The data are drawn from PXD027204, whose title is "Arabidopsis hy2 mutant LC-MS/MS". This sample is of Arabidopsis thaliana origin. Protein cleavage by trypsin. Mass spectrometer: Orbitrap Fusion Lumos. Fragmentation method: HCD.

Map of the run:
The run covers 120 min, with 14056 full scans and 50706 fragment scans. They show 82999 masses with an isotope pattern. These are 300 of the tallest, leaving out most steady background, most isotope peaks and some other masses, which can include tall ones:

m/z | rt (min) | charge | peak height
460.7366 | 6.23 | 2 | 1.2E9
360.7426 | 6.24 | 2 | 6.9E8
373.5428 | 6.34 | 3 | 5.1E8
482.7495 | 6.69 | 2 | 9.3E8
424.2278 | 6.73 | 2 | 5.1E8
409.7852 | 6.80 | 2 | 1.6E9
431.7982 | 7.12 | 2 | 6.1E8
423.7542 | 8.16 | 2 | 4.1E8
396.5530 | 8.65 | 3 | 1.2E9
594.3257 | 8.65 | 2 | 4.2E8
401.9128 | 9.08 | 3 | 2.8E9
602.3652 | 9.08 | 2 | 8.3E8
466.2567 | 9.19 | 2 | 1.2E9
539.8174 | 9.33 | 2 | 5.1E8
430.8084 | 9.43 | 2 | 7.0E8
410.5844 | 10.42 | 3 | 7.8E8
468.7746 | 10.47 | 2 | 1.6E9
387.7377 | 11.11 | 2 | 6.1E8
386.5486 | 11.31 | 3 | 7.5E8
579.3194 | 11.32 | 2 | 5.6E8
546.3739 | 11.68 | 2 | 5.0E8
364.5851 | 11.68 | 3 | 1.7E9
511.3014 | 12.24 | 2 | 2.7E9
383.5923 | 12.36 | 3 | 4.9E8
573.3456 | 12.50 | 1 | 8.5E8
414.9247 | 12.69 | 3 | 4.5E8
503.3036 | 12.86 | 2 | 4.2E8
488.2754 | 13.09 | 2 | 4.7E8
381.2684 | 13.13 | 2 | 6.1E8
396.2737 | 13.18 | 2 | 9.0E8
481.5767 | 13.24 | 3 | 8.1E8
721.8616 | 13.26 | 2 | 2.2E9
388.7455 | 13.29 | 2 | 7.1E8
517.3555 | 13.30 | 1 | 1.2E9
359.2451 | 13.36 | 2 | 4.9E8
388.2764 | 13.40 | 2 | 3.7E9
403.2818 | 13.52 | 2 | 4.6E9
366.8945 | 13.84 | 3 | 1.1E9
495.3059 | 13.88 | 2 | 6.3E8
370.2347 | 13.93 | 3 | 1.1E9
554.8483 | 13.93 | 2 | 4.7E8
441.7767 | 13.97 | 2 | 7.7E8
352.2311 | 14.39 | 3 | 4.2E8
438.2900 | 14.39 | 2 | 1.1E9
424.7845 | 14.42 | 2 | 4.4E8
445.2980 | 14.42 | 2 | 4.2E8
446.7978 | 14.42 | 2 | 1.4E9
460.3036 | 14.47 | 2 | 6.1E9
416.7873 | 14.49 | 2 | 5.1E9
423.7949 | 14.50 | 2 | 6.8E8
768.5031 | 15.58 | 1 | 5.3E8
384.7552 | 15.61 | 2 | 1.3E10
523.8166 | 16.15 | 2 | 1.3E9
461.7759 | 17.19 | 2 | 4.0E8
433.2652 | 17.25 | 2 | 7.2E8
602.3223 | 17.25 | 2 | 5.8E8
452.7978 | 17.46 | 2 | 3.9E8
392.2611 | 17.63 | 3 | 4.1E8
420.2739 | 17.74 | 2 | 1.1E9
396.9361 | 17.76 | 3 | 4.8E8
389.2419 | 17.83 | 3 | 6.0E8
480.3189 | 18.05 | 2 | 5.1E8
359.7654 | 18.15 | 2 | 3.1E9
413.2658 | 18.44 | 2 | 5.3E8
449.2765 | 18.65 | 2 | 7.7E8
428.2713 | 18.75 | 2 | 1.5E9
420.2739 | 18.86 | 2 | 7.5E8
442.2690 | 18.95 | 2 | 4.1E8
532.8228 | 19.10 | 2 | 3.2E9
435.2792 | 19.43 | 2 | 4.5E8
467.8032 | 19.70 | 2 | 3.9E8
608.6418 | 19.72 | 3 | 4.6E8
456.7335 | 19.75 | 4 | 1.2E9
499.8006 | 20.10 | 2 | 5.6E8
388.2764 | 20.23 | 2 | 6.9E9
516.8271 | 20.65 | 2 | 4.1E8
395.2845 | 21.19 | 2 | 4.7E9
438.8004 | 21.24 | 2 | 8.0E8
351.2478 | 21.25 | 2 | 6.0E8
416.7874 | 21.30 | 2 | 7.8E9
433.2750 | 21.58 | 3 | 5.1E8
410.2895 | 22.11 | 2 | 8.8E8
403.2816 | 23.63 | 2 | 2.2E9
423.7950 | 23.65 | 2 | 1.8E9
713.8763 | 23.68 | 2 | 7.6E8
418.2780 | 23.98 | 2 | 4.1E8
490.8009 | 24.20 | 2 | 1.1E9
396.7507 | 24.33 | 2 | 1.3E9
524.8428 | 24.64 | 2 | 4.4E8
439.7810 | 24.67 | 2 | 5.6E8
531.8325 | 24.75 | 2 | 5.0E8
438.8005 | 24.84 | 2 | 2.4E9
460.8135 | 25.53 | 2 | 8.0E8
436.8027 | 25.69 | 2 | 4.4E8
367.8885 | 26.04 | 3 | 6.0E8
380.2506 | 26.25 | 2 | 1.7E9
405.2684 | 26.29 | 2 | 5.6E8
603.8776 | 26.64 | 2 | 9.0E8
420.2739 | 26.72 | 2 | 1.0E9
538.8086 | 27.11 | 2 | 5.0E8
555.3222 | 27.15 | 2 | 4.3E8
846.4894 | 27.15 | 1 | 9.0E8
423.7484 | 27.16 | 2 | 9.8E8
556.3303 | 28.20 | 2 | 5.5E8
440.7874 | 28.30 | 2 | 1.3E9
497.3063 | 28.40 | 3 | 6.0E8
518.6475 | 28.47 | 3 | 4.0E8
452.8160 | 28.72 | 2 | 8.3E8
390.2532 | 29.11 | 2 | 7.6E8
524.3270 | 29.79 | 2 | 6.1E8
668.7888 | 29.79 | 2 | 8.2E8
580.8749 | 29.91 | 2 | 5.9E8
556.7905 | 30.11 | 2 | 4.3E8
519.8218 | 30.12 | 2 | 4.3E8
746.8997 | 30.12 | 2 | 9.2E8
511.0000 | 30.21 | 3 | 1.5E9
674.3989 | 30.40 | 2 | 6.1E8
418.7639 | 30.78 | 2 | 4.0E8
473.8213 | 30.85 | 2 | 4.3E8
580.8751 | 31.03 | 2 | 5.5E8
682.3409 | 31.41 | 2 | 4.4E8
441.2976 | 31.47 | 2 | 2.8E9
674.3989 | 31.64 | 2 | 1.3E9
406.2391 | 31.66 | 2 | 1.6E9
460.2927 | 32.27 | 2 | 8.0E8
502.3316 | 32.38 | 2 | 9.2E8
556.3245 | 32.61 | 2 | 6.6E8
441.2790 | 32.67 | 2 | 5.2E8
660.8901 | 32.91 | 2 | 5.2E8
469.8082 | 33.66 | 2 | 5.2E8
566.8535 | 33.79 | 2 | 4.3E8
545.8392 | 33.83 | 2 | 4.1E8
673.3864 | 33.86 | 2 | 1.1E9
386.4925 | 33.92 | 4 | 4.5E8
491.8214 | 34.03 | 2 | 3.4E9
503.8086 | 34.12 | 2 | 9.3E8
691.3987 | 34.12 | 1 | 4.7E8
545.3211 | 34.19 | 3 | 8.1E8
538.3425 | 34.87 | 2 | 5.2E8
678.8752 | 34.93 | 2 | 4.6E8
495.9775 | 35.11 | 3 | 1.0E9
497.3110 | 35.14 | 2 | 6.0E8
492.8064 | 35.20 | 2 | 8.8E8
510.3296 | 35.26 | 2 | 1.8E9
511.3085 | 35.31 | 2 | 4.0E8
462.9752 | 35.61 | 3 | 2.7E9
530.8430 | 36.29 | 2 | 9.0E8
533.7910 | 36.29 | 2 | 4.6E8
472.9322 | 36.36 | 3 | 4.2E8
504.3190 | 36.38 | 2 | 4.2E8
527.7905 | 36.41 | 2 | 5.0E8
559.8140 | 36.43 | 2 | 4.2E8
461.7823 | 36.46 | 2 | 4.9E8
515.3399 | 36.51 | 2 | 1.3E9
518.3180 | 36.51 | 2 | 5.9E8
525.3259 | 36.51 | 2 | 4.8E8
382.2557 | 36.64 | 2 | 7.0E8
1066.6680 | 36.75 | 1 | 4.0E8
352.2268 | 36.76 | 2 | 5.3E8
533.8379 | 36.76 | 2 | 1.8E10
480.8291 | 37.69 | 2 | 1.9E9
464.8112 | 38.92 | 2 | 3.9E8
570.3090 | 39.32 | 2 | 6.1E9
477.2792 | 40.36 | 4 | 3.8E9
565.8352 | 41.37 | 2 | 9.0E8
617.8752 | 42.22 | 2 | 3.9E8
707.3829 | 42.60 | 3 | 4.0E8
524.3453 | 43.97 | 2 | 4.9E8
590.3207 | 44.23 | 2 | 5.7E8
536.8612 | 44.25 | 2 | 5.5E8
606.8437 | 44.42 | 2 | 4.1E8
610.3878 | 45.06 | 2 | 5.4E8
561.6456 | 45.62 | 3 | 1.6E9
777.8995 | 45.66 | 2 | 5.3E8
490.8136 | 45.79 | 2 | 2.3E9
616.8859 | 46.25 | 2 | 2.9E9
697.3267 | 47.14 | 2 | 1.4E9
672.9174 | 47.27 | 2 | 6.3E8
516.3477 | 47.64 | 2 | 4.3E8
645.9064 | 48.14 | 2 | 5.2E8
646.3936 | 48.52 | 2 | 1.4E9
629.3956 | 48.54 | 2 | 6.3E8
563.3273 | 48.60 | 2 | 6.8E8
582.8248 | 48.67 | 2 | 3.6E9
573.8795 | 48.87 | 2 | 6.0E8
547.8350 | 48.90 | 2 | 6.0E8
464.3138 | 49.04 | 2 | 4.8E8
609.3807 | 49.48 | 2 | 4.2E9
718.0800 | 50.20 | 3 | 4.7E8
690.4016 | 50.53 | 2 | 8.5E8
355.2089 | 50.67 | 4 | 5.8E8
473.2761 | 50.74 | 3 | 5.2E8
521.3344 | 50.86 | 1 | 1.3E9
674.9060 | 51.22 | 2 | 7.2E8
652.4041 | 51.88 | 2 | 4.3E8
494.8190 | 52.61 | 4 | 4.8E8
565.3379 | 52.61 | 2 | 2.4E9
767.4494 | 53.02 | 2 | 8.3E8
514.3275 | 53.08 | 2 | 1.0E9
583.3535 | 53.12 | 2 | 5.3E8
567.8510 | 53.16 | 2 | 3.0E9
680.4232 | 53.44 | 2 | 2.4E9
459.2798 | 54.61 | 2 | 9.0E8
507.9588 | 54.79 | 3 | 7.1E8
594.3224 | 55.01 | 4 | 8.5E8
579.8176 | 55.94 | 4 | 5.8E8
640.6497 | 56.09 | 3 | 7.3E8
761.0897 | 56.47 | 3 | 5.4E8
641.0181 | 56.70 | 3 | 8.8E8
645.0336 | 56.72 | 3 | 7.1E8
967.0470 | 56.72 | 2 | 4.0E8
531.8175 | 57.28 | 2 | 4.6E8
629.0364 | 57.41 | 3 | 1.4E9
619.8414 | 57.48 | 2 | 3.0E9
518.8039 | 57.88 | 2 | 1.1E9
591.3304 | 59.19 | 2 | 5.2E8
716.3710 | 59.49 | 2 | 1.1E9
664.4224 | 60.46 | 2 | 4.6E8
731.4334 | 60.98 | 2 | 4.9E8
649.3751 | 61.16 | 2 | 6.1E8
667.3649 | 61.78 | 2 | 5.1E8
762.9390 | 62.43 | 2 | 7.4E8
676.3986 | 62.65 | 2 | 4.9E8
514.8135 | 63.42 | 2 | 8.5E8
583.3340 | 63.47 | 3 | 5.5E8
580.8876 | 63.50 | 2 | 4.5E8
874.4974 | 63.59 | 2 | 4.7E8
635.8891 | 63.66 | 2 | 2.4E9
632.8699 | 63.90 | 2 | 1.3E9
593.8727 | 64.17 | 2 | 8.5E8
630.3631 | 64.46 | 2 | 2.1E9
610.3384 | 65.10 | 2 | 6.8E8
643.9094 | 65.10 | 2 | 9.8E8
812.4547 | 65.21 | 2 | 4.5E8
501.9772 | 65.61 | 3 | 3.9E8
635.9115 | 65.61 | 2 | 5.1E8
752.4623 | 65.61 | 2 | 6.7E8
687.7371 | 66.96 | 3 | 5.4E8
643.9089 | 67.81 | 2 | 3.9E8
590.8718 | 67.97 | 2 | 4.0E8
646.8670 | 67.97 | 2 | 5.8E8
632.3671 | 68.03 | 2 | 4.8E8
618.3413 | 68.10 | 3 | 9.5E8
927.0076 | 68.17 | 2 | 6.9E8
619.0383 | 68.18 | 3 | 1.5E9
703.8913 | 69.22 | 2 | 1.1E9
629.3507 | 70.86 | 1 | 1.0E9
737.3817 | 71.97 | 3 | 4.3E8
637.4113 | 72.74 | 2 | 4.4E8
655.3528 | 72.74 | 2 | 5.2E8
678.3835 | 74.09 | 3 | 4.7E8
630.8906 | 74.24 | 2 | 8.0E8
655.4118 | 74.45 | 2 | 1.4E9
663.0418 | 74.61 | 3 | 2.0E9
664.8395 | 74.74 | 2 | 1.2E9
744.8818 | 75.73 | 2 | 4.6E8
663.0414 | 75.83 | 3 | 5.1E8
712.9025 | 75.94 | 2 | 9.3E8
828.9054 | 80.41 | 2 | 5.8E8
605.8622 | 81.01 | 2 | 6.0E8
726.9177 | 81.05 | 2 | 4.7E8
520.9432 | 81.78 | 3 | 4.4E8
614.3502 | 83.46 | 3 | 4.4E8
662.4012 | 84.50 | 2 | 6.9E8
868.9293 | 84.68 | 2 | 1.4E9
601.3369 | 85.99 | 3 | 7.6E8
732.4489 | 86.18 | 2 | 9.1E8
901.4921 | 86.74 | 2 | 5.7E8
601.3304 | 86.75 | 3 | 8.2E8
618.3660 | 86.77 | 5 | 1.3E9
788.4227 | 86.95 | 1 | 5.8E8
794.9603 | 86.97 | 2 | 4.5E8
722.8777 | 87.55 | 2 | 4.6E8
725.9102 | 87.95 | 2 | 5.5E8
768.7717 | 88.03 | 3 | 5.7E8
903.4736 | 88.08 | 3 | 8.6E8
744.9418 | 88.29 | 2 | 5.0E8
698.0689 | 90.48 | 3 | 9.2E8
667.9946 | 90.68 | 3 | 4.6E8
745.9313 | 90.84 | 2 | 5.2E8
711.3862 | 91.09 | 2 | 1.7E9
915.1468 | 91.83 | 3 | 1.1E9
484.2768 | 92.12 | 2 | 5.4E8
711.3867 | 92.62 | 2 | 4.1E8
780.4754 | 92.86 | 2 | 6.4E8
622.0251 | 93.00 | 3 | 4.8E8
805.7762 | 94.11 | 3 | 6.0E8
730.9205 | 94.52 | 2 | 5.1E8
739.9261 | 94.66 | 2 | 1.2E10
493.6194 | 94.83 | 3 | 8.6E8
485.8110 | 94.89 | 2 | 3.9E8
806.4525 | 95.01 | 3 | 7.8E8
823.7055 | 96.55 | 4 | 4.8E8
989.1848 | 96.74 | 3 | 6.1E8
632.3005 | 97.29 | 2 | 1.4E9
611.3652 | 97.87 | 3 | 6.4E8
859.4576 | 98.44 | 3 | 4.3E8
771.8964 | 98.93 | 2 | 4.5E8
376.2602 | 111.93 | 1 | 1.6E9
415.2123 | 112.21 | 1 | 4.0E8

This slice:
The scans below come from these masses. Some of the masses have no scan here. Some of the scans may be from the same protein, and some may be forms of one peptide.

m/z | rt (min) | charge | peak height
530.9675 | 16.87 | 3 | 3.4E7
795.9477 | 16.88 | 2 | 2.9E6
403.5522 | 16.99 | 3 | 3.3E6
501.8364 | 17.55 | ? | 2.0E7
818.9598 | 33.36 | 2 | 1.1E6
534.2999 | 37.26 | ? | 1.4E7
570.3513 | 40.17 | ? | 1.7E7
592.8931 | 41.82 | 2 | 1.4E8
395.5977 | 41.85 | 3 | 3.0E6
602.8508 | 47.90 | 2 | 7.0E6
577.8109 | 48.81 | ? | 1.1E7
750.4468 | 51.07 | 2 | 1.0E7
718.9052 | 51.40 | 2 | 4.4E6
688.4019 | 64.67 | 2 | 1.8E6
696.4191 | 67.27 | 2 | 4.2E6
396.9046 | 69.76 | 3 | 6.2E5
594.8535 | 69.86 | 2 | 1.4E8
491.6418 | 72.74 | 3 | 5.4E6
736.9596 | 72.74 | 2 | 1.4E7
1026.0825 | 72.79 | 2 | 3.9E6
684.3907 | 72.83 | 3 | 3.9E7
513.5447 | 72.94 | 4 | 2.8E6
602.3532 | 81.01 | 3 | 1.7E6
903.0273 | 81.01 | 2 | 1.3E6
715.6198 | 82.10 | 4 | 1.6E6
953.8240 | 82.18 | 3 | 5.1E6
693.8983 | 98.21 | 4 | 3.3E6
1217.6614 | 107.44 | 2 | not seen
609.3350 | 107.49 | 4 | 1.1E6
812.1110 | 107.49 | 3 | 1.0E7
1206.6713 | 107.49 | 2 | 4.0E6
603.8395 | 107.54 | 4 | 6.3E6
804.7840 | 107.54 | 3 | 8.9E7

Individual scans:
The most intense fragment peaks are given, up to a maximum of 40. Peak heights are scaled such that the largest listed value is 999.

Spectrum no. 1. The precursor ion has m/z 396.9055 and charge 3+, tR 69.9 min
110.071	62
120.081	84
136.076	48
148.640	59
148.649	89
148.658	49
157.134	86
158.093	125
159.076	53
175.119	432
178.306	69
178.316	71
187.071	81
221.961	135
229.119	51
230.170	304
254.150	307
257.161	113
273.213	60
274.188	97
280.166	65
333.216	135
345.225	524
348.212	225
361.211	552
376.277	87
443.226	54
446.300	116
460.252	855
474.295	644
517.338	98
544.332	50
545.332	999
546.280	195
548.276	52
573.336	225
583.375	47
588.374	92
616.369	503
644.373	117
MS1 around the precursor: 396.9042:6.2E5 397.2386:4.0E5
Peptide: (tmt)-MIAAIDAVR (0.99)
Source protein: Chorismate synthase, chloroplastic (EMB1144, P57720)
Peaks accounted for: {"y1-NH3": 158.093, "int(DA-CO)": 159.076, "y1": 175.119, "int(DA)": 187.071, "int(ID)": 229.119, "cleaved tag": 230.170, "y2-NH3": 257.161, "y2": 274.188, "a1": 333.216, "y3": 345.225, "b1": 361.211, "y4-NH3": 443.226, "a2": 446.300, "y4": 460.252, "b2": 474.295, "a3": 517.338, "b3": 545.332, "y5": 573.336, "a4": 588.374, "b4": 616.369, "y6": 644.373}

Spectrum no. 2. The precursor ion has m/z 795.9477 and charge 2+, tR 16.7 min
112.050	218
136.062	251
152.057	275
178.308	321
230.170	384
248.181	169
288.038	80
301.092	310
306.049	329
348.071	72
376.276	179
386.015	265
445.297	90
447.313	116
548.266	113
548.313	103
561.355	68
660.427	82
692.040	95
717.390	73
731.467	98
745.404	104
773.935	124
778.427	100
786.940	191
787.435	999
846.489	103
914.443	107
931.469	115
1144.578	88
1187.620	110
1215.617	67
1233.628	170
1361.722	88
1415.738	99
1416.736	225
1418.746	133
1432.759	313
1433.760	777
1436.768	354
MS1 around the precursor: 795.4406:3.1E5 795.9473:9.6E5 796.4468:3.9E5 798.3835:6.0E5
Peptide: (tmt)-TREEGEVNAK(tmt) (0.99)
Source protein: Translation initiation factor IF-2, chloroplastic (At1g17220, Q9SHI1)
Peaks accounted for: {"cleaved tag": 230.170, "y1": 376.276, "y2": 447.313, "y3": 561.355, "y4": 660.427, "b4": 745.404, "precursor-H2O^2": 786.940, "precursor-NH3^2": 787.435, "y6": 846.489, "b6-NH3": 914.443, "b6": 931.469, "b8": 1144.578, "a9": 1187.620, "b9": 1215.617}

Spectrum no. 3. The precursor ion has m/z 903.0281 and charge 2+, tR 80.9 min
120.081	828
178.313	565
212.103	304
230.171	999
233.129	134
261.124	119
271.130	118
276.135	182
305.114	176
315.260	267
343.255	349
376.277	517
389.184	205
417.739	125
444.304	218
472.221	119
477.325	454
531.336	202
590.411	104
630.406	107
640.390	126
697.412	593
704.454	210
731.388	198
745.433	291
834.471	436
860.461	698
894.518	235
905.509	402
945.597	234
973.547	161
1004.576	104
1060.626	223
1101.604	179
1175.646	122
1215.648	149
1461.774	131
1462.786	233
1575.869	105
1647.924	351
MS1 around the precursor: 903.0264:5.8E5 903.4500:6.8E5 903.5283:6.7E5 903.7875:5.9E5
Peptide: (tmt)-LTSVDDIQNLTK(tmt) (0.99)
Source protein: Protein phosphatase 1 regulatory inhibitor subunit PPP1R7 homolog (At5g19680, Q84WJ9)
Peaks accounted for: {"cleaved tag": 230.171, "a1": 315.260, "b1": 343.255, "y1": 376.277, "b2": 444.304, "y2": 477.325, "b3": 531.336, "y3": 590.411, "b4": 630.406, "y4": 704.454, "b5": 745.433, "b6": 860.461, "precursor-NH3^2": 894.518, "y6": 945.597, "b7": 973.547, "y7": 1060.626, "b8": 1101.604, "y8": 1175.646, "b9": 1215.648}

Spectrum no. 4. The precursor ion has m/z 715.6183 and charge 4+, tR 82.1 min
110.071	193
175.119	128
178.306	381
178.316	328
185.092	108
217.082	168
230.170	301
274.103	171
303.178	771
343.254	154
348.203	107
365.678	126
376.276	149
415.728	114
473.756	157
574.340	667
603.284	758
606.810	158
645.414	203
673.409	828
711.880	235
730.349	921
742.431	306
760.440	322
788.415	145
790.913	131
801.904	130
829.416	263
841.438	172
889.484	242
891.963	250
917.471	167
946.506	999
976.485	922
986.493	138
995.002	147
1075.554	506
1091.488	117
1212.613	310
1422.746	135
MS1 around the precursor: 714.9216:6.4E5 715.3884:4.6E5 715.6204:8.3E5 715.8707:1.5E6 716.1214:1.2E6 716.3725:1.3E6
Peptide: (tmt)-ISSGVSEGMTTGTPIHVFVPNTDQR (0.99)
Source protein: Chorismate synthase, chloroplastic (EMB1144, P57720)
Peaks accounted for: {"imm H": 110.071, "y1": 175.119, "int(SE)": 217.082, "cleaved tag": 230.170, "int(SEG)": 274.103, "y2": 303.178, "b1": 343.254, "int(PIH)": 348.203, "y6^2": 365.678, "b4": 574.340, "y10^2": 606.810, "a5": 645.414, "b5": 673.409, "y12^2": 711.880, "y6": 730.349, "b6-H2O": 742.431, "b6": 760.440, "y14^2": 790.913, "y7": 829.416, "y15^2": 841.438, "b7": 889.484, "y16^2": 891.963, "b8": 946.506, "y8": 976.485, "y9": 1075.554, "y10": 1212.613, "y12": 1422.746}

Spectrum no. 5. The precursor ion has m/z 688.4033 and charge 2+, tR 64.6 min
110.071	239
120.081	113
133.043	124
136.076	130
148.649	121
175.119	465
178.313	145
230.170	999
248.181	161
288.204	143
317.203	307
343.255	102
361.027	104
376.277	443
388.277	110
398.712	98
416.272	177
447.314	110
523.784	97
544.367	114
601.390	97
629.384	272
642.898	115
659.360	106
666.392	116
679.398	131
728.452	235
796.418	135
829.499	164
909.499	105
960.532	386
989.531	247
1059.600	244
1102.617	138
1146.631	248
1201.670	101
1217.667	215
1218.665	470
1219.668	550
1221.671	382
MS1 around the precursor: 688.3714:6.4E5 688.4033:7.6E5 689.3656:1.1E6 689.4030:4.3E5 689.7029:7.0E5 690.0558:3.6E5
Peptide: (tmt)-SVGGVVTC(cam)IVR (0.99)
Source protein: Chorismate synthase, chloroplastic (EMB1144, P57720)
Peaks accounted for: {"imm C(cam)": 133.043, "y1": 175.119, "cleaved tag": 230.170, "b1": 317.203, "a2": 388.277, "b2": 416.272, "a5": 601.390, "b5": 629.384, "precursor-H2O^2": 679.398, "b6": 728.452, "b7": 829.499, "y9": 960.532, "b8": 989.531, "y10": 1059.600, "b9": 1102.617}

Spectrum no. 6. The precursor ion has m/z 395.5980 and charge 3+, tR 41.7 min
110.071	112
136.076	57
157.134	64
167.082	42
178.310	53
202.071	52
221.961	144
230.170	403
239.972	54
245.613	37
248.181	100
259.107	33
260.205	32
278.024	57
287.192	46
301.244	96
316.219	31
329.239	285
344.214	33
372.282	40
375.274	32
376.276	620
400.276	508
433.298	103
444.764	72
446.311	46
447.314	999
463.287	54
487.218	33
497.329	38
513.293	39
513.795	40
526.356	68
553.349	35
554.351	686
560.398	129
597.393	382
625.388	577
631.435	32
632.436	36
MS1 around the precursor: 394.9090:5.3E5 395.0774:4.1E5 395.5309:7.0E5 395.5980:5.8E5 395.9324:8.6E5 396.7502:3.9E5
Peptide: (tmt)-VAPGALAK(tmt) (0.99)
Source protein: Chorismate synthase, chloroplastic (EMB1144, P57720)
Peaks accounted for: {"cleaved tag": 230.170, "a1": 301.244, "y4^2": 316.219, "b1": 329.239, "a2": 372.282, "y1": 376.276, "b2": 400.276, "y2": 447.314, "b3": 497.329, "a4": 526.356, "b4": 554.351, "y3": 560.398, "a5": 597.393, "b5": 625.388, "y4": 631.435}

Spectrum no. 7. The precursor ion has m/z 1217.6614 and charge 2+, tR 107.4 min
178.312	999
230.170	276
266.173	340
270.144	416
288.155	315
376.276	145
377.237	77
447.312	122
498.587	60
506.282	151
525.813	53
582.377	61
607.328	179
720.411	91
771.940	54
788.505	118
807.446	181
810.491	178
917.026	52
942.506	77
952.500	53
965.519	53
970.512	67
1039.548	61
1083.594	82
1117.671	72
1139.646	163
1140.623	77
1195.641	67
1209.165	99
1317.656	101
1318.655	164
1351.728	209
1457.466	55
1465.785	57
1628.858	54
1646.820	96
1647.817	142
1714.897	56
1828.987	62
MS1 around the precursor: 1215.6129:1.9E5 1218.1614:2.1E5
Peptide: (tmt)-FETLSYLPDLTDVELAK(tmt) + a sodium ion in place of a proton (+21.982 Da) (site open) (0.90)
Source protein: Ribulose bisphosphate carboxylase small subunit 1B, chloroplastic (RBCS-1B, P10796)
Peaks accounted for: {"cleaved tag": 230.170, "y1": 376.276, "b1": 377.237, "y2": 447.312, "b2": 506.282, "b3": 607.328, "b4": 720.411, "y5": 788.505, "b5": 807.446, "b6-H2O": 952.500, "b6": 970.512, "b7": 1083.594, "y8": 1117.671, "b9": 1317.656, "y10": 1351.728, "b12": 1646.820, "b12 M+1": 1647.817, "y13": 1714.897}

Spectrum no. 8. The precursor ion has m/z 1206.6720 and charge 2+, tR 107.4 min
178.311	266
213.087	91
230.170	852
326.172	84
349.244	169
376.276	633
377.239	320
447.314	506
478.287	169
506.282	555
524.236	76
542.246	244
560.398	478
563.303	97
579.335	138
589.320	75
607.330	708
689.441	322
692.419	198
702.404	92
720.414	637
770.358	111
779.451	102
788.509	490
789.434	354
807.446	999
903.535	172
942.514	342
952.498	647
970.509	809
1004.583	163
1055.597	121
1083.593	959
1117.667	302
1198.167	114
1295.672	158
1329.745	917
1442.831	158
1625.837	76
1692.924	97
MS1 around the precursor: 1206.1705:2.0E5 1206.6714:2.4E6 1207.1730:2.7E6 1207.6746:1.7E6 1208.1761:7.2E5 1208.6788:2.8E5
Relative to scan 7, the neutral mass is about 21.98 Da lighter. Shared peaks include scan 7's b4, b5, b6, b7, y1, y2, y5 and y8. Shifted by that mass: that scan's b9 to 1295.672, y10 to 1329.745, y13 to 1692.924.
Peptide: (tmt)-FETLSYLPDLTDVELAK(tmt) (0.99)
Source protein: Ribulose bisphosphate carboxylase small subunit 1B, chloroplastic (RBCS-1B, P10796)
Peaks accounted for: {"int(PD)": 213.087, "cleaved tag": 230.170, "int(LPD)": 326.172, "a1": 349.244, "y1": 376.276, "b1": 377.239, "y2": 447.314, "a2": 478.287, "b2": 506.282, "int(PDLTD)": 542.246, "y3": 560.398, "a3": 579.335, "b3-H2O": 589.320, "b3": 607.330, "y4": 689.441, "a4": 692.419, "b4-H2O": 702.404, "b4": 720.414, "a5": 779.451, "y5": 788.509, "b5-H2O": 789.434, "b5": 807.446, "y6": 903.535, "a6": 942.514, "b6-H2O": 952.498, "b6": 970.509, "y7": 1004.583, "a7": 1055.597, "b7": 1083.593, "y8": 1117.667, "precursor-NH3^2": 1198.167, "b9": 1295.672, "y10": 1329.745, "y11": 1442.831, "y13": 1692.924}

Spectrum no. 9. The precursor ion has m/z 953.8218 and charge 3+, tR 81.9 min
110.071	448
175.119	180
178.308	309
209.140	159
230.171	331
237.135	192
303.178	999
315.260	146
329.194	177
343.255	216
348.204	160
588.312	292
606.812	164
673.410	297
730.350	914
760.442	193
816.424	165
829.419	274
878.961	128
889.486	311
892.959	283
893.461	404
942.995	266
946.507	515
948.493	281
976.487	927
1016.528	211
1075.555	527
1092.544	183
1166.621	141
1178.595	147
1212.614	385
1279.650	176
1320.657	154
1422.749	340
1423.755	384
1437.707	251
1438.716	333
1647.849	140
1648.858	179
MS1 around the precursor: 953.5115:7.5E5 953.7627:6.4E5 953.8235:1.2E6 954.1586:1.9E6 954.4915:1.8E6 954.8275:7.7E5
Same neutral mass as scan 4, in a different charge state and at about the same time. Recurring here: scan 4's y2, y6, y7, y8, y9, y10, y10^2 and y12.
Peptide: (tmt)-ISSGVSEGMTTGTPIHVFVPNTDQR (0.99)
Source protein: Chorismate synthase, chloroplastic (EMB1144, P57720)
Peaks accounted for: {"imm H": 110.071, "y1": 175.119, "int(HV-CO)": 209.140, "cleaved tag": 230.171, "int(HV)": 237.135, "y2": 303.178, "a1": 315.260, "b1": 343.255, "int(PIH)": 348.204, "y10^2": 606.812, "b5": 673.410, "y6": 730.350, "b6": 760.442, "y7": 829.419, "b7": 889.486, "b16^2": 892.959, "b16^2 M+1": 893.461, "b8": 946.507, "y8": 976.487, "y9": 1075.555, "b10": 1178.595, "y10": 1212.614, "b11": 1279.650, "y12": 1422.749, "y12 M+1": 1423.755, "b13": 1437.707, "b13 M+1": 1438.716, "b15": 1647.849, "b15 M+1": 1648.858}

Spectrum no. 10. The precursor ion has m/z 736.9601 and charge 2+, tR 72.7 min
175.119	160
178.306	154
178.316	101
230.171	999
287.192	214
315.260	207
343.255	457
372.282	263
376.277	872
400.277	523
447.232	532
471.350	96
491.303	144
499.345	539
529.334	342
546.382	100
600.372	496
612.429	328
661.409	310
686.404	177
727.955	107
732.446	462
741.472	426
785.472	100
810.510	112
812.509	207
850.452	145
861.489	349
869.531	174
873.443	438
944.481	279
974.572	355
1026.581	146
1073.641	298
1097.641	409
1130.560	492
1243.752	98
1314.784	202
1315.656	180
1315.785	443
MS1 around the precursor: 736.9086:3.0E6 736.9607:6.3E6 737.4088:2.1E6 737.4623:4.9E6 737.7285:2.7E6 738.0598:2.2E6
Peptide: (tmt)-GIVIEAGLDK(tmt) (0.99)
Source protein: Translation initiation factor IF-2, chloroplastic (At1g17220, Q9SHI1)
Peaks accounted for: {"cleaved tag": 230.171, "b1": 287.192, "a2": 372.282, "y1": 376.277, "b2": 400.277, "a3": 471.350, "y2": 491.303, "b3": 499.345, "b4": 612.429, "y4": 661.409, "precursor-H2O^2": 727.955, "y5": 732.446, "b5": 741.472, "b6": 812.509, "y6": 861.489, "b7": 869.531, "y7": 974.572, "y8": 1073.641, "b9": 1097.641}
Probable co-eluting peptide: (tmt)-LWAPITDSNAR [z=2] - y1 175.119, y4 447.232, b2 529.334, b3 600.372, b5 810.510, y8 873.443, y9 944.481, b7 1026.581, y10 1130.560

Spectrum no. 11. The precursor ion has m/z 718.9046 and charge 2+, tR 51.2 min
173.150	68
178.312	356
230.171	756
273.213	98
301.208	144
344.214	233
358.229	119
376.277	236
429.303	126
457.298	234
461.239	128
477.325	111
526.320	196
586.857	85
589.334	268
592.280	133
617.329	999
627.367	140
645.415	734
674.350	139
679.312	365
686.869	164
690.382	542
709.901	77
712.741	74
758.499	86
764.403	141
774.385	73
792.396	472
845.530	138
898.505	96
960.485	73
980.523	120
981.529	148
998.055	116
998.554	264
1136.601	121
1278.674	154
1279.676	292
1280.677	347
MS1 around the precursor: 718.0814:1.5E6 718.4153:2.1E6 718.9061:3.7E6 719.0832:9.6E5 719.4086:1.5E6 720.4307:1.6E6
Peptide: (tmt)-AC(cam)MSLPATK(tmt) (0.99)
Source protein: Chorismate synthase, chloroplastic (EMB1144, P57720)
Peaks accounted for: {"cleaved tag": 230.171, "a1": 273.213, "b1": 301.208, "y1": 376.277, "b2": 461.239, "y2": 477.325, "b3": 592.280, "y4": 645.415, "b4": 679.312, "precursor-H2O^2": 709.901, "y5": 758.499, "a5": 764.403, "b5-H2O": 774.385, "b5": 792.396, "y6": 845.530, "b7": 960.485, "y8": 1136.601}

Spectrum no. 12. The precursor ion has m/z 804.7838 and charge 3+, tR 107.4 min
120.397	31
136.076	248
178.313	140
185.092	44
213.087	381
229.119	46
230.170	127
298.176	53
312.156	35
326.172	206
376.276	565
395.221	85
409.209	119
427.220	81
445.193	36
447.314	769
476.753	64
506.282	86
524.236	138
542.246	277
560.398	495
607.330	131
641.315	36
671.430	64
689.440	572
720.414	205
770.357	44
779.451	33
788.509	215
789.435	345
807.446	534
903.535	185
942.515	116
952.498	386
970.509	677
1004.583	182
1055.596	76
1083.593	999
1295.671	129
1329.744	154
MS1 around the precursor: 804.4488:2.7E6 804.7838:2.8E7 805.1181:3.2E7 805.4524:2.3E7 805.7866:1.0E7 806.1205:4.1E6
Same neutral mass as scan 8, at another charge and at about the same time. Recurring here: scan 8's y1, y2, y3, y4, y5, y6, y7 and y10.
Peptide: (tmt)-FETLSYLPDLTDVELAK(tmt) (0.99)
Source protein: Ribulose bisphosphate carboxylase small subunit 1B, chloroplastic (RBCS-1B, P10796)
Peaks accounted for: {"imm Y": 136.076, "int(PD-CO)": 185.092, "int(PD)": 213.087, "int(DL)": 229.119, "cleaved tag": 230.170, "int(LPD)": 326.172, "y1": 376.276, "int(PDLT)": 427.220, "int(DLTD)": 445.193, "y2": 447.314, "b2": 506.282, "int(PDLTD)": 542.246, "y3": 560.398, "b3": 607.330, "int(PDLTDV)": 641.315, "y4-H2O": 671.430, "y4": 689.440, "b4": 720.414, "a5": 779.451, "y5": 788.509, "b5-H2O": 789.435, "b5": 807.446, "y6": 903.535, "a6": 942.515, "b6-H2O": 952.498, "b6": 970.509, "y7": 1004.583, "a7": 1055.596, "b7": 1083.593, "b9": 1295.671, "y10": 1329.744}

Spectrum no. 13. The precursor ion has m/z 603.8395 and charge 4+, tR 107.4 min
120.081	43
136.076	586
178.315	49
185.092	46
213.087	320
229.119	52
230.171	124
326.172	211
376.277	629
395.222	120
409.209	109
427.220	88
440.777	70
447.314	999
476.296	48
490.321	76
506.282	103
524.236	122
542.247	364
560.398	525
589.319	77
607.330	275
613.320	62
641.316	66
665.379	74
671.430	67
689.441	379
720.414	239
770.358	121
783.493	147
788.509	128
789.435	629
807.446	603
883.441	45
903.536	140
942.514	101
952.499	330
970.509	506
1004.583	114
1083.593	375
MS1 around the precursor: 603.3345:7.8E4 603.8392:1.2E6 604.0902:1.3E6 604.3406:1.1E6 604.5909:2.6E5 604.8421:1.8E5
Same neutral mass as scan 8, in a different charge state and at about the same time. Recurring here: that scan's b7, y1, y2, y3, y4, y5, y6 and y7.
Peptide: (tmt)-FETLSYLPDLTDVELAK(tmt) (0.99)
Source protein: Ribulose bisphosphate carboxylase small subunit 1B, chloroplastic (RBCS-1B, P10796)
Peaks accounted for: {"imm F": 120.081, "imm Y": 136.076, "int(PD-CO)": 185.092, "int(PD)": 213.087, "int(DL)": 229.119, "cleaved tag": 230.171, "int(LPD)": 326.172, "y1": 376.277, "int(PDLT)": 427.220, "y2": 447.314, "b2": 506.282, "int(PDLTD)": 542.247, "y3": 560.398, "b3-H2O": 589.319, "b3": 607.330, "int(PDLTDV)": 641.316, "y10^2": 665.379, "y4-H2O": 671.430, "y4": 689.441, "b4": 720.414, "y5": 788.509, "b5-H2O": 789.435, "b5": 807.446, "y6": 903.536, "a6": 942.514, "b6-H2O": 952.499, "b6": 970.509, "y7": 1004.583, "b7": 1083.593}

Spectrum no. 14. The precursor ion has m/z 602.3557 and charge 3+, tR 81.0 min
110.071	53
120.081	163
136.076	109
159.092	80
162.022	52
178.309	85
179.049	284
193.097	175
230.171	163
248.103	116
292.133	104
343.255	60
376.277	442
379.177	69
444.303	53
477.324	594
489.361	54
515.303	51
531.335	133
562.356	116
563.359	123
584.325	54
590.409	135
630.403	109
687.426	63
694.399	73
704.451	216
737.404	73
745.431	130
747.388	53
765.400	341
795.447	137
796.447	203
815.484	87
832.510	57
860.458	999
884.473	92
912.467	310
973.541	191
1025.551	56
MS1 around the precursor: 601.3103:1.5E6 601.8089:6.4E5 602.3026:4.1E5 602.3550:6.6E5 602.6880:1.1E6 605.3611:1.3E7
The same neutral mass as scan 3, at another charge and at about the same time. Shared peaks include scan 3's b4, b5, b6, b7, y1, y2, y3 and y4.
Peptide: (tmt)-LTSVDDIQNLTK(tmt) (0.99)
Source protein: Protein phosphatase 1 regulatory inhibitor subunit PPP1R7 homolog (At5g19680, Q84WJ9)
Peaks accounted for: {"cleaved tag": 230.171, "b1": 343.255, "y1": 376.277, "b2": 444.303, "y2": 477.324, "b3": 531.335, "y3": 590.409, "b4": 630.403, "y4-NH3": 687.426, "y4": 704.451, "b5": 745.431, "y5-NH3": 815.484, "y5": 832.510, "b6": 860.458, "b7": 973.541}

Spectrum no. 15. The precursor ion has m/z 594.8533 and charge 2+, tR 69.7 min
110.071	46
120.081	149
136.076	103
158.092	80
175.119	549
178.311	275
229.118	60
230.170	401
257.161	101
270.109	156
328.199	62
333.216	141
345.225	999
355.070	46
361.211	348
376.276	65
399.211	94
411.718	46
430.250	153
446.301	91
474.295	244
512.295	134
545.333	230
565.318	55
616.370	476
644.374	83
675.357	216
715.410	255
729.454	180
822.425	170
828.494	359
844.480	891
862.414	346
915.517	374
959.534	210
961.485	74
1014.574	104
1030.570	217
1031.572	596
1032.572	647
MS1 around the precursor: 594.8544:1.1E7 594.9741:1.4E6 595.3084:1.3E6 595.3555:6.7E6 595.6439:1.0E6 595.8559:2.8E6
The same neutral mass as scan 1, at another charge and at about the same time. Recurring here: scan 1's b1, b2, b3, b4, y1, y3 and y6.
Peptide: (tmt)-MIAAIDAVR (0.99)
Source protein: Chorismate synthase, chloroplastic (EMB1144, P57720)
Peaks accounted for: {"y1-NH3": 158.092, "y1": 175.119, "int(ID)": 229.118, "cleaved tag": 230.170, "y2-NH3": 257.161, "y3-NH3": 328.199, "a1": 333.216, "y3": 345.225, "b1": 361.211, "a2": 446.301, "b2": 474.295, "b3": 545.333, "b4": 616.370, "y6": 644.374, "y7": 715.410, "b5": 729.454, "y8": 828.494, "b6": 844.480, "b7": 915.517}

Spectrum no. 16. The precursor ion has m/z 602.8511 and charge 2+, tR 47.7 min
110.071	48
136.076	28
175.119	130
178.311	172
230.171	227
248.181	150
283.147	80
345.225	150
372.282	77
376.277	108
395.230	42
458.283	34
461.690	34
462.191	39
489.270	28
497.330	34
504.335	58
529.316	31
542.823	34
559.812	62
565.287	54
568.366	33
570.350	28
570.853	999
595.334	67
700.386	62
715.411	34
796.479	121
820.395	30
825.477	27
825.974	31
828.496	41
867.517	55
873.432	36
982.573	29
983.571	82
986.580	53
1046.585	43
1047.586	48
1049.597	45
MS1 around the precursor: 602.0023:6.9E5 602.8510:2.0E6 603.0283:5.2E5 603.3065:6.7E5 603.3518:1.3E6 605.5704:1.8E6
Relative to scan 15, the neutral mass is about 16.00 Da heavier. The peaks in common include that scan's y1, y3, y7 and y8.
Peptide: (tmt)-M(ox)IAAIDAVR (0.90)
Source protein: Chorismate synthase, chloroplastic (EMB1144, P57720)
Peaks accounted for: {"y1": 175.119, "cleaved tag": 230.171, "y3": 345.225, "b3-CH4SO": 497.330, "b4-CH4SO": 568.366, "precursor-CH4SO^2": 570.853, "y7": 715.411, "b6-CH4SO": 796.479, "y8": 828.496, "b7-CH4SO": 867.517}

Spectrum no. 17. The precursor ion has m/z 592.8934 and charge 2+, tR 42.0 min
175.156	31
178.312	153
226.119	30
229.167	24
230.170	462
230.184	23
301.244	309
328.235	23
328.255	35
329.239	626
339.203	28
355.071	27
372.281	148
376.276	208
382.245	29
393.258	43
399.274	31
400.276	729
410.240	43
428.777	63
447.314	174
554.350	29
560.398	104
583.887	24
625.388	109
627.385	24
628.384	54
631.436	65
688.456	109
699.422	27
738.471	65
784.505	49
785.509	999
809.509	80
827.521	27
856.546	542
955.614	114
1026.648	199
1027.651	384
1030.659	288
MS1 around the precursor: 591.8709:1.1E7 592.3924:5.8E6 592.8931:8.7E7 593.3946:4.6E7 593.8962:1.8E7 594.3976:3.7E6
The same neutral mass as scan 6, in a different charge state and at about the same time. Shared peaks include that scan's b1, b2, b4, b5, y1, y2, y3 and y4.
Peptide: (tmt)-VAPGALAK(tmt) (0.99)
Source protein: Chorismate synthase, chloroplastic (EMB1144, P57720)
Peaks accounted for: {"int(APG)": 226.119, "cleaved tag": 230.170, "a1": 301.244, "b1": 329.239, "int(PGAL)": 339.203, "a2": 372.281, "y1": 376.276, "y6^2": 393.258, "b2": 400.276, "int(PGALA)": 410.240, "y7^2": 428.777, "y2": 447.314, "b4": 554.350, "y3": 560.398, "precursor-H2O^2": 583.887, "b5": 625.388, "y4": 631.436, "y5": 688.456, "b6": 738.471, "y6": 785.509, "b7": 809.509, "y7": 856.546}

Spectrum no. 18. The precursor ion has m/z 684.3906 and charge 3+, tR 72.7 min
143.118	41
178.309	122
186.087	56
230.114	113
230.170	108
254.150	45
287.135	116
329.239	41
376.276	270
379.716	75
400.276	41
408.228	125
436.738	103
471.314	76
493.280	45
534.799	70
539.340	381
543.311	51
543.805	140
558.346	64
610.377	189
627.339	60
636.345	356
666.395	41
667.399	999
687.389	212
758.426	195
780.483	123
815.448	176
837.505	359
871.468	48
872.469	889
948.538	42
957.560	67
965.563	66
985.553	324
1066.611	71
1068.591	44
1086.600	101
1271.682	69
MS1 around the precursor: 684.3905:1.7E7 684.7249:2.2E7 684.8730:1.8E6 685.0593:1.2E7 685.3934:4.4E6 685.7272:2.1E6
Peptide: (tmt)-VAASEAGGITQGIGAYK(tmt) (0.99)
Source protein: Translation initiation factor IF-2, chloroplastic (At1g17220, Q9SHI1)
Peaks accounted for: {"int(QG)": 186.087, "int(TQ)": 230.114, "cleaved tag": 230.170, "int(TQG)": 287.135, "b1": 329.239, "y1": 376.276, "b2": 400.276, "b3": 471.314, "y2": 539.340, "b4": 558.346, "y3": 610.377, "y4": 667.399, "b5": 687.389, "b6": 758.426, "y5": 780.483, "b7": 815.448, "y6": 837.505, "b8": 872.469, "y7-NH3": 948.538, "a9": 957.560, "y7": 965.563, "b9": 985.553, "y8": 1066.611, "b10-H2O": 1068.591, "b10": 1086.600, "b12": 1271.682}

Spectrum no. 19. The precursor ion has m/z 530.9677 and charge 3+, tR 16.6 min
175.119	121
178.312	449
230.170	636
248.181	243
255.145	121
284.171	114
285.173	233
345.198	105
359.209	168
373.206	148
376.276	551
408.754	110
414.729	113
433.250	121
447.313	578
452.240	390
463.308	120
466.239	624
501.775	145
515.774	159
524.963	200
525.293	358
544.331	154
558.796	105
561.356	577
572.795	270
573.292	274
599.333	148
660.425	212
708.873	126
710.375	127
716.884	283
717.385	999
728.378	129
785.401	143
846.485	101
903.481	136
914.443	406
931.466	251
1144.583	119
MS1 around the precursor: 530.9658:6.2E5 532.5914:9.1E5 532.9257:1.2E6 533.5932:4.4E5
The same neutral mass as scan 2, at another charge and at about the same time. The peaks in common include scan 2's b6, b8, y1, y2, y3, y4 and y6.
Peptide: (tmt)-TREEGEVNAK(tmt) (0.99)
Source protein: Translation initiation factor IF-2, chloroplastic (At1g17220, Q9SHI1)
Peaks accounted for: {"cleaved tag": 230.170, "b4^2": 373.206, "y1": 376.276, "y2": 447.313, "b6^2": 466.239, "b7^2": 515.774, "precursor-H2O^3": 524.963, "precursor-NH3^3": 525.293, "y3-NH3": 544.331, "y3": 561.356, "b8^2": 572.795, "b8^2 M+1": 573.292, "b3-NH3": 599.333, "y4": 660.425, "b4-NH3": 728.378, "b5-NH3": 785.401, "y6": 846.485, "b6-NH3": 914.443, "b6": 931.466, "b8": 1144.583}

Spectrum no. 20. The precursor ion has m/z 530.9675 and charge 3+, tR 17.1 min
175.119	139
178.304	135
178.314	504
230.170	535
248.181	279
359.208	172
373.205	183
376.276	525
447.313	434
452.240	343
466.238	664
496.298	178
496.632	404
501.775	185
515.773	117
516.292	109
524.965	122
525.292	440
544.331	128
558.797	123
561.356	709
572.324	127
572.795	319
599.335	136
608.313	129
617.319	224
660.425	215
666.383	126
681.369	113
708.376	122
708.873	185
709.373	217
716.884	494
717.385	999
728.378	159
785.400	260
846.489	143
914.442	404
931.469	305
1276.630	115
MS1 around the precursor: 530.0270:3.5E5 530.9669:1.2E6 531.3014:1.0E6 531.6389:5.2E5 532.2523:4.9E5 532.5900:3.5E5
Same neutral mass as scan 2, in a different charge state and at about the same time. The peaks in common include that scan's b6, y1, y2, y3, y4 and y6.
Peptide: (tmt)-TREEGEVNAK(tmt) (0.99)
Source protein: Translation initiation factor IF-2, chloroplastic (At1g17220, Q9SHI1)
Peaks accounted for: {"cleaved tag": 230.170, "b4^2": 373.205, "y1": 376.276, "y2": 447.313, "b6^2": 466.238, "b7^2": 515.773, "precursor-H2O^3": 524.965, "precursor-NH3^3": 525.292, "y3-NH3": 544.331, "y3": 561.356, "b8^2": 572.795, "b3-NH3": 599.335, "b9^2": 608.313, "y4": 660.425, "b4-NH3": 728.378, "b5-NH3": 785.400, "y6": 846.489, "b6-NH3": 914.442, "b6": 931.469}

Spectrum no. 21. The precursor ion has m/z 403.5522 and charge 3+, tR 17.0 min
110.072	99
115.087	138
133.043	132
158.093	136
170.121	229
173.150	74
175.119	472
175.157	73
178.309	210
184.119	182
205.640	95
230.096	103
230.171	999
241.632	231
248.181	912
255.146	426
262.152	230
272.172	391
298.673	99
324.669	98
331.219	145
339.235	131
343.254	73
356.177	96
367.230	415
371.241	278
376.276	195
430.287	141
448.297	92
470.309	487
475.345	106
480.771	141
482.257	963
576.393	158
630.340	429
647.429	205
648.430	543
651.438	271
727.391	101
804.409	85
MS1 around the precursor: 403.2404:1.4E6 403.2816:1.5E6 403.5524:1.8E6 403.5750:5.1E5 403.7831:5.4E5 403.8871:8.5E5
Peptide: (tmt)-HDPC(cam)VVPR (0.99)
Source protein: Chorismate synthase, chloroplastic (EMB1144, P57720)
Peaks accounted for: {"imm H": 110.072, "imm C(cam)": 133.043, "y1-NH3": 158.093, "y1": 175.119, "b1^2": 184.119, "cleaved tag": 230.171, "b2^2": 241.632, "y2-NH3": 255.146, "y2": 272.172, "a1": 339.235, "b1": 367.230, "y3": 371.241, "y4": 470.309, "b2": 482.257, "y5": 630.340, "y6": 727.391}

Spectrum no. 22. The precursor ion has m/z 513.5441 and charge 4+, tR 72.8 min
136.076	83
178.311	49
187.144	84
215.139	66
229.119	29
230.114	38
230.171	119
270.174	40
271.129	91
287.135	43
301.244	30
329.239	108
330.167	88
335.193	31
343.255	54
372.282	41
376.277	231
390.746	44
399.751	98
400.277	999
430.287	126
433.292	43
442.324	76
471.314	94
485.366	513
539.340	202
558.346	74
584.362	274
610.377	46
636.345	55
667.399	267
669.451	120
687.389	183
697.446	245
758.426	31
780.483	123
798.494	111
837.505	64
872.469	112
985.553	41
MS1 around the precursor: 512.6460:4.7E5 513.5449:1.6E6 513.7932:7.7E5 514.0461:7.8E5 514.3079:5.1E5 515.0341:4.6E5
Same neutral mass as scan 18, in a different charge state and at about the same time. Recurring here: scan 18's b8, b9, y1, y2, y3, y4, y5 and y6.
Peptide: (tmt)-VAASEAGGITQGIGAYK(tmt) (0.99)
Source protein: Translation initiation factor IF-2, chloroplastic (At1g17220, Q9SHI1)
Peaks accounted for: {"imm Y": 136.076, "int(IT-CO)": 187.144, "int(IT)": 215.139, "int(TQ)": 230.114, "cleaved tag": 230.171, "y2^2": 270.174, "int(TQG)": 287.135, "a1": 301.244, "b1": 329.239, "a2": 372.282, "y1": 376.277, "y5^2": 390.746, "b2": 400.277, "b3": 471.314, "y2": 539.340, "b4": 558.346, "y3": 610.377, "y4": 667.399, "b5": 687.389, "b6": 758.426, "y5": 780.483, "y6": 837.505, "b8": 872.469, "b9": 985.553}

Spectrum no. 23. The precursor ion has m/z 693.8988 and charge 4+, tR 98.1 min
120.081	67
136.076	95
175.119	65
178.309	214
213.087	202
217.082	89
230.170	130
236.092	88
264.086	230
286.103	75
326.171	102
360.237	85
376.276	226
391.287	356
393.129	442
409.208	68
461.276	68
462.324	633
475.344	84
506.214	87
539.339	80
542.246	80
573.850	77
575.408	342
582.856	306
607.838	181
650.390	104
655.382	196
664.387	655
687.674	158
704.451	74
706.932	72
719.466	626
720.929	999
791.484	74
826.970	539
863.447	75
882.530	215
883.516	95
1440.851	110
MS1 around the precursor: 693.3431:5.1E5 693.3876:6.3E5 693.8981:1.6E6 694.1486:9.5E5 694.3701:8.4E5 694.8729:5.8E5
Peptide: (tmt)-K(tmt)FETLSYLPDLTDVELAK(tmt) selected as M+3 (0.65) / other (0.35)
Source protein: Ribulose bisphosphate carboxylase small subunit 1B, chloroplastic (RBCS-1B, P10796), if the peptide is right
Peaks accounted for: {"imm F": 120.081, "imm Y": 136.076, "int(PD)": 213.087, "int(TD)": 217.082, "cleaved tag": 230.170, "int(LPD)": 326.171, "y1": 376.276, "b5^2": 539.339, "int(PDLTD)": 542.246, "b6-H2O^2": 573.850, "b6^2": 582.856, "b7-H2O^2": 655.382, "b7^2": 664.387, "b8^2": 720.929, "b10^2": 826.970, "b11^2": 883.516, "b8": 1440.851}

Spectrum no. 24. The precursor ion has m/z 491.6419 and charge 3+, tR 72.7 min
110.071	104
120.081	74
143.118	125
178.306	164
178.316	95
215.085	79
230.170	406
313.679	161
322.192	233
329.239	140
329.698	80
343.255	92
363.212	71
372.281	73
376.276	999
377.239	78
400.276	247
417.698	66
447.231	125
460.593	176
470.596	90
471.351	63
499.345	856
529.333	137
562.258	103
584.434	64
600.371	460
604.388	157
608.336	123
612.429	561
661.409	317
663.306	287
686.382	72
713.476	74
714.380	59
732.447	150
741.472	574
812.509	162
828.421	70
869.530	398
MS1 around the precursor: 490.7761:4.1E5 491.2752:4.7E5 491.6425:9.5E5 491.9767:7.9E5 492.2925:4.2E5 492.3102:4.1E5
Same neutral mass as scan 10, at another charge and at about the same time. Recurring here: scan 10's b3, b4, b5, b6, b7, y1, y4 and y5.
Peptide: (tmt)-GIVIEAGLDK(tmt) (0.99)
Source protein: Translation initiation factor IF-2, chloroplastic (At1g17220, Q9SHI1)
Peaks accounted for: {"cleaved tag": 230.170, "a2": 372.281, "y1": 376.276, "b2": 400.276, "a3": 471.351, "b3": 499.345, "a4": 584.434, "y3": 604.388, "b4": 612.429, "y4": 661.409, "a5": 713.476, "y5": 732.447, "b5": 741.472, "b6": 812.509, "b7": 869.530}

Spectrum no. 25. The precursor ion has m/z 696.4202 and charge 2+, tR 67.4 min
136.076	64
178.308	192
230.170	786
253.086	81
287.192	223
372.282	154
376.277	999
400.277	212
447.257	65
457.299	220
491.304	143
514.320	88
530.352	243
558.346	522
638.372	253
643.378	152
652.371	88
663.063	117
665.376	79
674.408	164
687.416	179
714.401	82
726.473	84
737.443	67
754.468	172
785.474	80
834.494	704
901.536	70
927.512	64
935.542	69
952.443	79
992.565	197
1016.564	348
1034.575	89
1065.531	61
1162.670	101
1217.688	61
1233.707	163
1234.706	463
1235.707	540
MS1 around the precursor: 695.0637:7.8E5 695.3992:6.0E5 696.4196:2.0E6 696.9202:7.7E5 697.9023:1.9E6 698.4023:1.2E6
Peptide: (tmt)-GLGTPVFDK(tmt) (0.99)
Source protein: Chorismate synthase, chloroplastic (EMB1144, P57720)
Peaks accounted for: {"cleaved tag": 230.170, "b1": 287.192, "a2": 372.282, "y1": 376.277, "b2": 400.277, "b3": 457.299, "y2": 491.304, "a4": 530.352, "b4": 558.346, "y3": 638.372, "precursor-H2O^2": 687.416, "a6": 726.473, "y4": 737.443, "b6": 754.468, "y5": 834.494, "b7": 901.536, "y6": 935.542, "y7": 992.565, "b8": 1016.564}

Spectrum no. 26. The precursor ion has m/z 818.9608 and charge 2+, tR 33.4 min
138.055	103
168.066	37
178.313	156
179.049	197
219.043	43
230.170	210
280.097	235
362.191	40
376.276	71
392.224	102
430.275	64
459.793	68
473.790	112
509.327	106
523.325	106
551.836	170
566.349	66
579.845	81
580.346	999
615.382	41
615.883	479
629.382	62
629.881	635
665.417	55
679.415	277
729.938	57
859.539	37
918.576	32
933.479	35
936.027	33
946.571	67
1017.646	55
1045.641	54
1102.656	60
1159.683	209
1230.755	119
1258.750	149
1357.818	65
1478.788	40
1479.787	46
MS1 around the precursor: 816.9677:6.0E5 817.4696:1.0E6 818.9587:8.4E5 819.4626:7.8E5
Peptide: (tmt)-TK(tmt)GNSVGGVVTC(cam) (0.99)
Source protein: Chorismate synthase, chloroplastic (EMB1144, P57720)
Peaks accounted for: {"y1": 179.049, "cleaved tag": 230.170, "y2": 280.097, "b6^2": 523.325, "b7^2": 551.836, "b8^2": 580.346, "b9^2": 629.881, "b10^2": 679.415, "b11^2": 729.938, "b4": 859.539, "a5": 918.576, "b5": 946.571, "a6": 1017.646, "b6": 1045.641, "b7": 1102.656, "b8": 1159.683, "a9": 1230.755, "b9": 1258.750, "b10": 1357.818}

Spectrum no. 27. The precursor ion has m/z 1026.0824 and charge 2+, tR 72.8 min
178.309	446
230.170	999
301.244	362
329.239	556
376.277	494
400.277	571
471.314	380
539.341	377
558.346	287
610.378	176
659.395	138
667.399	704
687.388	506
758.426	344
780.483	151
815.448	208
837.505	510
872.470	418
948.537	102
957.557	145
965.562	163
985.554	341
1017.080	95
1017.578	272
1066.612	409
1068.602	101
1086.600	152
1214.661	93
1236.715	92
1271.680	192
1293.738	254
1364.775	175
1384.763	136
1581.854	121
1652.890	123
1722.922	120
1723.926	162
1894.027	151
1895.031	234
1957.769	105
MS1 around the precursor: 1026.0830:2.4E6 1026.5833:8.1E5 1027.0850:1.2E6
The same neutral mass as scan 18, in a different charge state and at about the same time. The peaks in common include that scan's y1, y2, y3, y4, y5, y6, y7 and y8.
Peptide: (tmt)-VAASEAGGITQGIGAYK(tmt) (0.99)
Source protein: Translation initiation factor IF-2, chloroplastic (At1g17220, Q9SHI1)
Peaks accounted for: {"cleaved tag": 230.170, "a1": 301.244, "b1": 329.239, "y1": 376.277, "b2": 400.277, "b3": 471.314, "y2": 539.341, "b4": 558.346, "y3": 610.378, "a5": 659.395, "y4": 667.399, "b5": 687.388, "b6": 758.426, "y5": 780.483, "b7": 815.448, "y6": 837.505, "b8": 872.470, "y7-NH3": 948.537, "a9": 957.557, "y7": 965.562, "b9": 985.554, "precursor-H2O^2": 1017.080, "precursor-NH3^2": 1017.578, "y8": 1066.612, "b10": 1086.600, "b11": 1214.661, "y10": 1236.715, "b12": 1271.680, "y11": 1293.738, "y12": 1364.775, "b13": 1384.763, "y16": 1722.922, "y16 M+1": 1723.926}

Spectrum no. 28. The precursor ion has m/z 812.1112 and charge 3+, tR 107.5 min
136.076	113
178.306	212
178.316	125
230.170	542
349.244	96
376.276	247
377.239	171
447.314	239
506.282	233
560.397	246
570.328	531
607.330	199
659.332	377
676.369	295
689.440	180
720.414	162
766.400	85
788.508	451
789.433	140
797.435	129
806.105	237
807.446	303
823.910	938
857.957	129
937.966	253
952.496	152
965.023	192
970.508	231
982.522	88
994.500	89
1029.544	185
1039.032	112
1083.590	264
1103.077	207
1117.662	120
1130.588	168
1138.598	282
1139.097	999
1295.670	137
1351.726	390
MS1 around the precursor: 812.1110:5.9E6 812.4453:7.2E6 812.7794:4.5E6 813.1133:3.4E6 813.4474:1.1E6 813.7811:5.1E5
The same neutral mass as scan 7, at another charge and at about the same time. Shared peaks include that scan's b5, b6, b7, y1, y2, y5, y8 and y10.
Peptide: (tmt)-FETLSYLPDLTDVELAK(tmt) with a sodium ion in place of a proton (+21.982 Da) (unlocalised) (0.90)
Source protein: Ribulose bisphosphate carboxylase small subunit 1B, chloroplastic (RBCS-1B, P10796)
Peaks accounted for: {"imm Y": 136.076, "cleaved tag": 230.170, "a1": 349.244, "y1": 376.276, "b1": 377.239, "y2": 447.314, "b2": 506.282, "y3": 560.397, "b3": 607.330, "y10^2": 676.369, "y4": 689.440, "b4": 720.414, "y5": 788.508, "b5-H2O": 789.433, "precursor-H2O^3": 806.105, "b5": 807.446, "y13^2": 857.957, "b6-H2O": 952.496, "y15^2": 965.023, "b6": 970.508, "y16^2": 1029.544, "b7": 1083.590, "y8": 1117.662, "y10": 1351.726}

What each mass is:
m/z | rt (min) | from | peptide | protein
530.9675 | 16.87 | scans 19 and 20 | (tmt)-TREEGEVNAK(tmt) | At1g17220
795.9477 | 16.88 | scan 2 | (tmt)-TREEGEVNAK(tmt) | At1g17220
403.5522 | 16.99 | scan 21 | (tmt)-HDPC(cam)VVPR | EMB1144
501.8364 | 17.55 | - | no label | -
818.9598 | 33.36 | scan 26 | (tmt)-TK(tmt)GNSVGGVVTC(cam) | EMB1144
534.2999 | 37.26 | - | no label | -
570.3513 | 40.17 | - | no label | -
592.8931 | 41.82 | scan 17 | (tmt)-VAPGALAK(tmt) | EMB1144
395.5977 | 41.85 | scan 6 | (tmt)-VAPGALAK(tmt) | EMB1144
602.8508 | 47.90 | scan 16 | (tmt)-M(ox)IAAIDAVR | EMB1144
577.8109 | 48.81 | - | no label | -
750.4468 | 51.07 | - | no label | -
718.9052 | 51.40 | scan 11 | (tmt)-AC(cam)MSLPATK(tmt) | EMB1144
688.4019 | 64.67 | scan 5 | (tmt)-SVGGVVTC(cam)IVR | EMB1144
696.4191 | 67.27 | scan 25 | (tmt)-GLGTPVFDK(tmt) | EMB1144
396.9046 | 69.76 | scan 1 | (tmt)-MIAAIDAVR | EMB1144
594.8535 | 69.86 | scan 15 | (tmt)-MIAAIDAVR | EMB1144
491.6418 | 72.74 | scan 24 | (tmt)-GIVIEAGLDK(tmt) | At1g17220
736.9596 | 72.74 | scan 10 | (tmt)-GIVIEAGLDK(tmt) | At1g17220
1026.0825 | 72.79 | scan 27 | (tmt)-VAASEAGGITQGIGAYK(tmt) | At1g17220
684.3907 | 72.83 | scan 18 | (tmt)-VAASEAGGITQGIGAYK(tmt) | At1g17220
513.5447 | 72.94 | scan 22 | (tmt)-VAASEAGGITQGIGAYK(tmt) | At1g17220
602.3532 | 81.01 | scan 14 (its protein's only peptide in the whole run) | (tmt)-LTSVDDIQNLTK(tmt) | At5g19680 (rests on one peptide)
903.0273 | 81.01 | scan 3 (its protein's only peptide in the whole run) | (tmt)-LTSVDDIQNLTK(tmt) | At5g19680 (rests on one peptide)
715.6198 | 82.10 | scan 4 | (tmt)-ISSGVSEGMTTGTPIHVFVPNTDQR | EMB1144
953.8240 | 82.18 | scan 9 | (tmt)-ISSGVSEGMTTGTPIHVFVPNTDQR | EMB1144
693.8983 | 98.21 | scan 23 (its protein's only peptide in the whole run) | (tmt)-K(tmt)FETLSYLPDLTDVELAK(tmt) selected as M+3 (uncertain) | RBCS-1B, if the peptide is right (rests on one peptide)
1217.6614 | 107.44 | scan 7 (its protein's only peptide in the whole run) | (tmt)-FETLSYLPDLTDVELAK(tmt) with a sodium ion in place of a proton (+21.982 Da) (unlocalised) | RBCS-1B (rests on one peptide)
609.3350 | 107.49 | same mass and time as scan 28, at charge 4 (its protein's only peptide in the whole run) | (tmt)-FETLSYLPDLTDVELAK(tmt) plus a sodium ion in place of a proton (+21.982 Da), site not determined | RBCS-1B (rests on one peptide)
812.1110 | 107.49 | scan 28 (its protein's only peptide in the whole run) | (tmt)-FETLSYLPDLTDVELAK(tmt) with a sodium ion in place of a proton (+21.982 Da) (unlocalised) | RBCS-1B (rests on one peptide)
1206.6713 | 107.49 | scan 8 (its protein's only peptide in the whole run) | (tmt)-FETLSYLPDLTDVELAK(tmt) | RBCS-1B (rests on one peptide)
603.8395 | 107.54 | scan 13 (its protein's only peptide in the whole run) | (tmt)-FETLSYLPDLTDVELAK(tmt) | RBCS-1B (rests on one peptide)
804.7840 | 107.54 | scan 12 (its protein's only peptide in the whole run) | (tmt)-FETLSYLPDLTDVELAK(tmt) | RBCS-1B (rests on one peptide)

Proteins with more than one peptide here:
- Scans 1, 4, 5, 6, 9, 11, 15, 16, 17, 21, 25 and 26: 8 peptides of Chorismate synthase, chloroplastic (EMB1144, P57720). These scans cover residues 116-140, 184-191, 245-268, 273-281, 289-297 and 381-388 of its 436 residues.
- Scans 2, 10, 18, 19, 20, 22, 24 and 27: 3 peptides of Translation initiation factor IF-2, chloroplastic (At1g17220, Q9SHI1). These scans cover residues 240-249, 526-542 and 681-690 of its 1026 residues.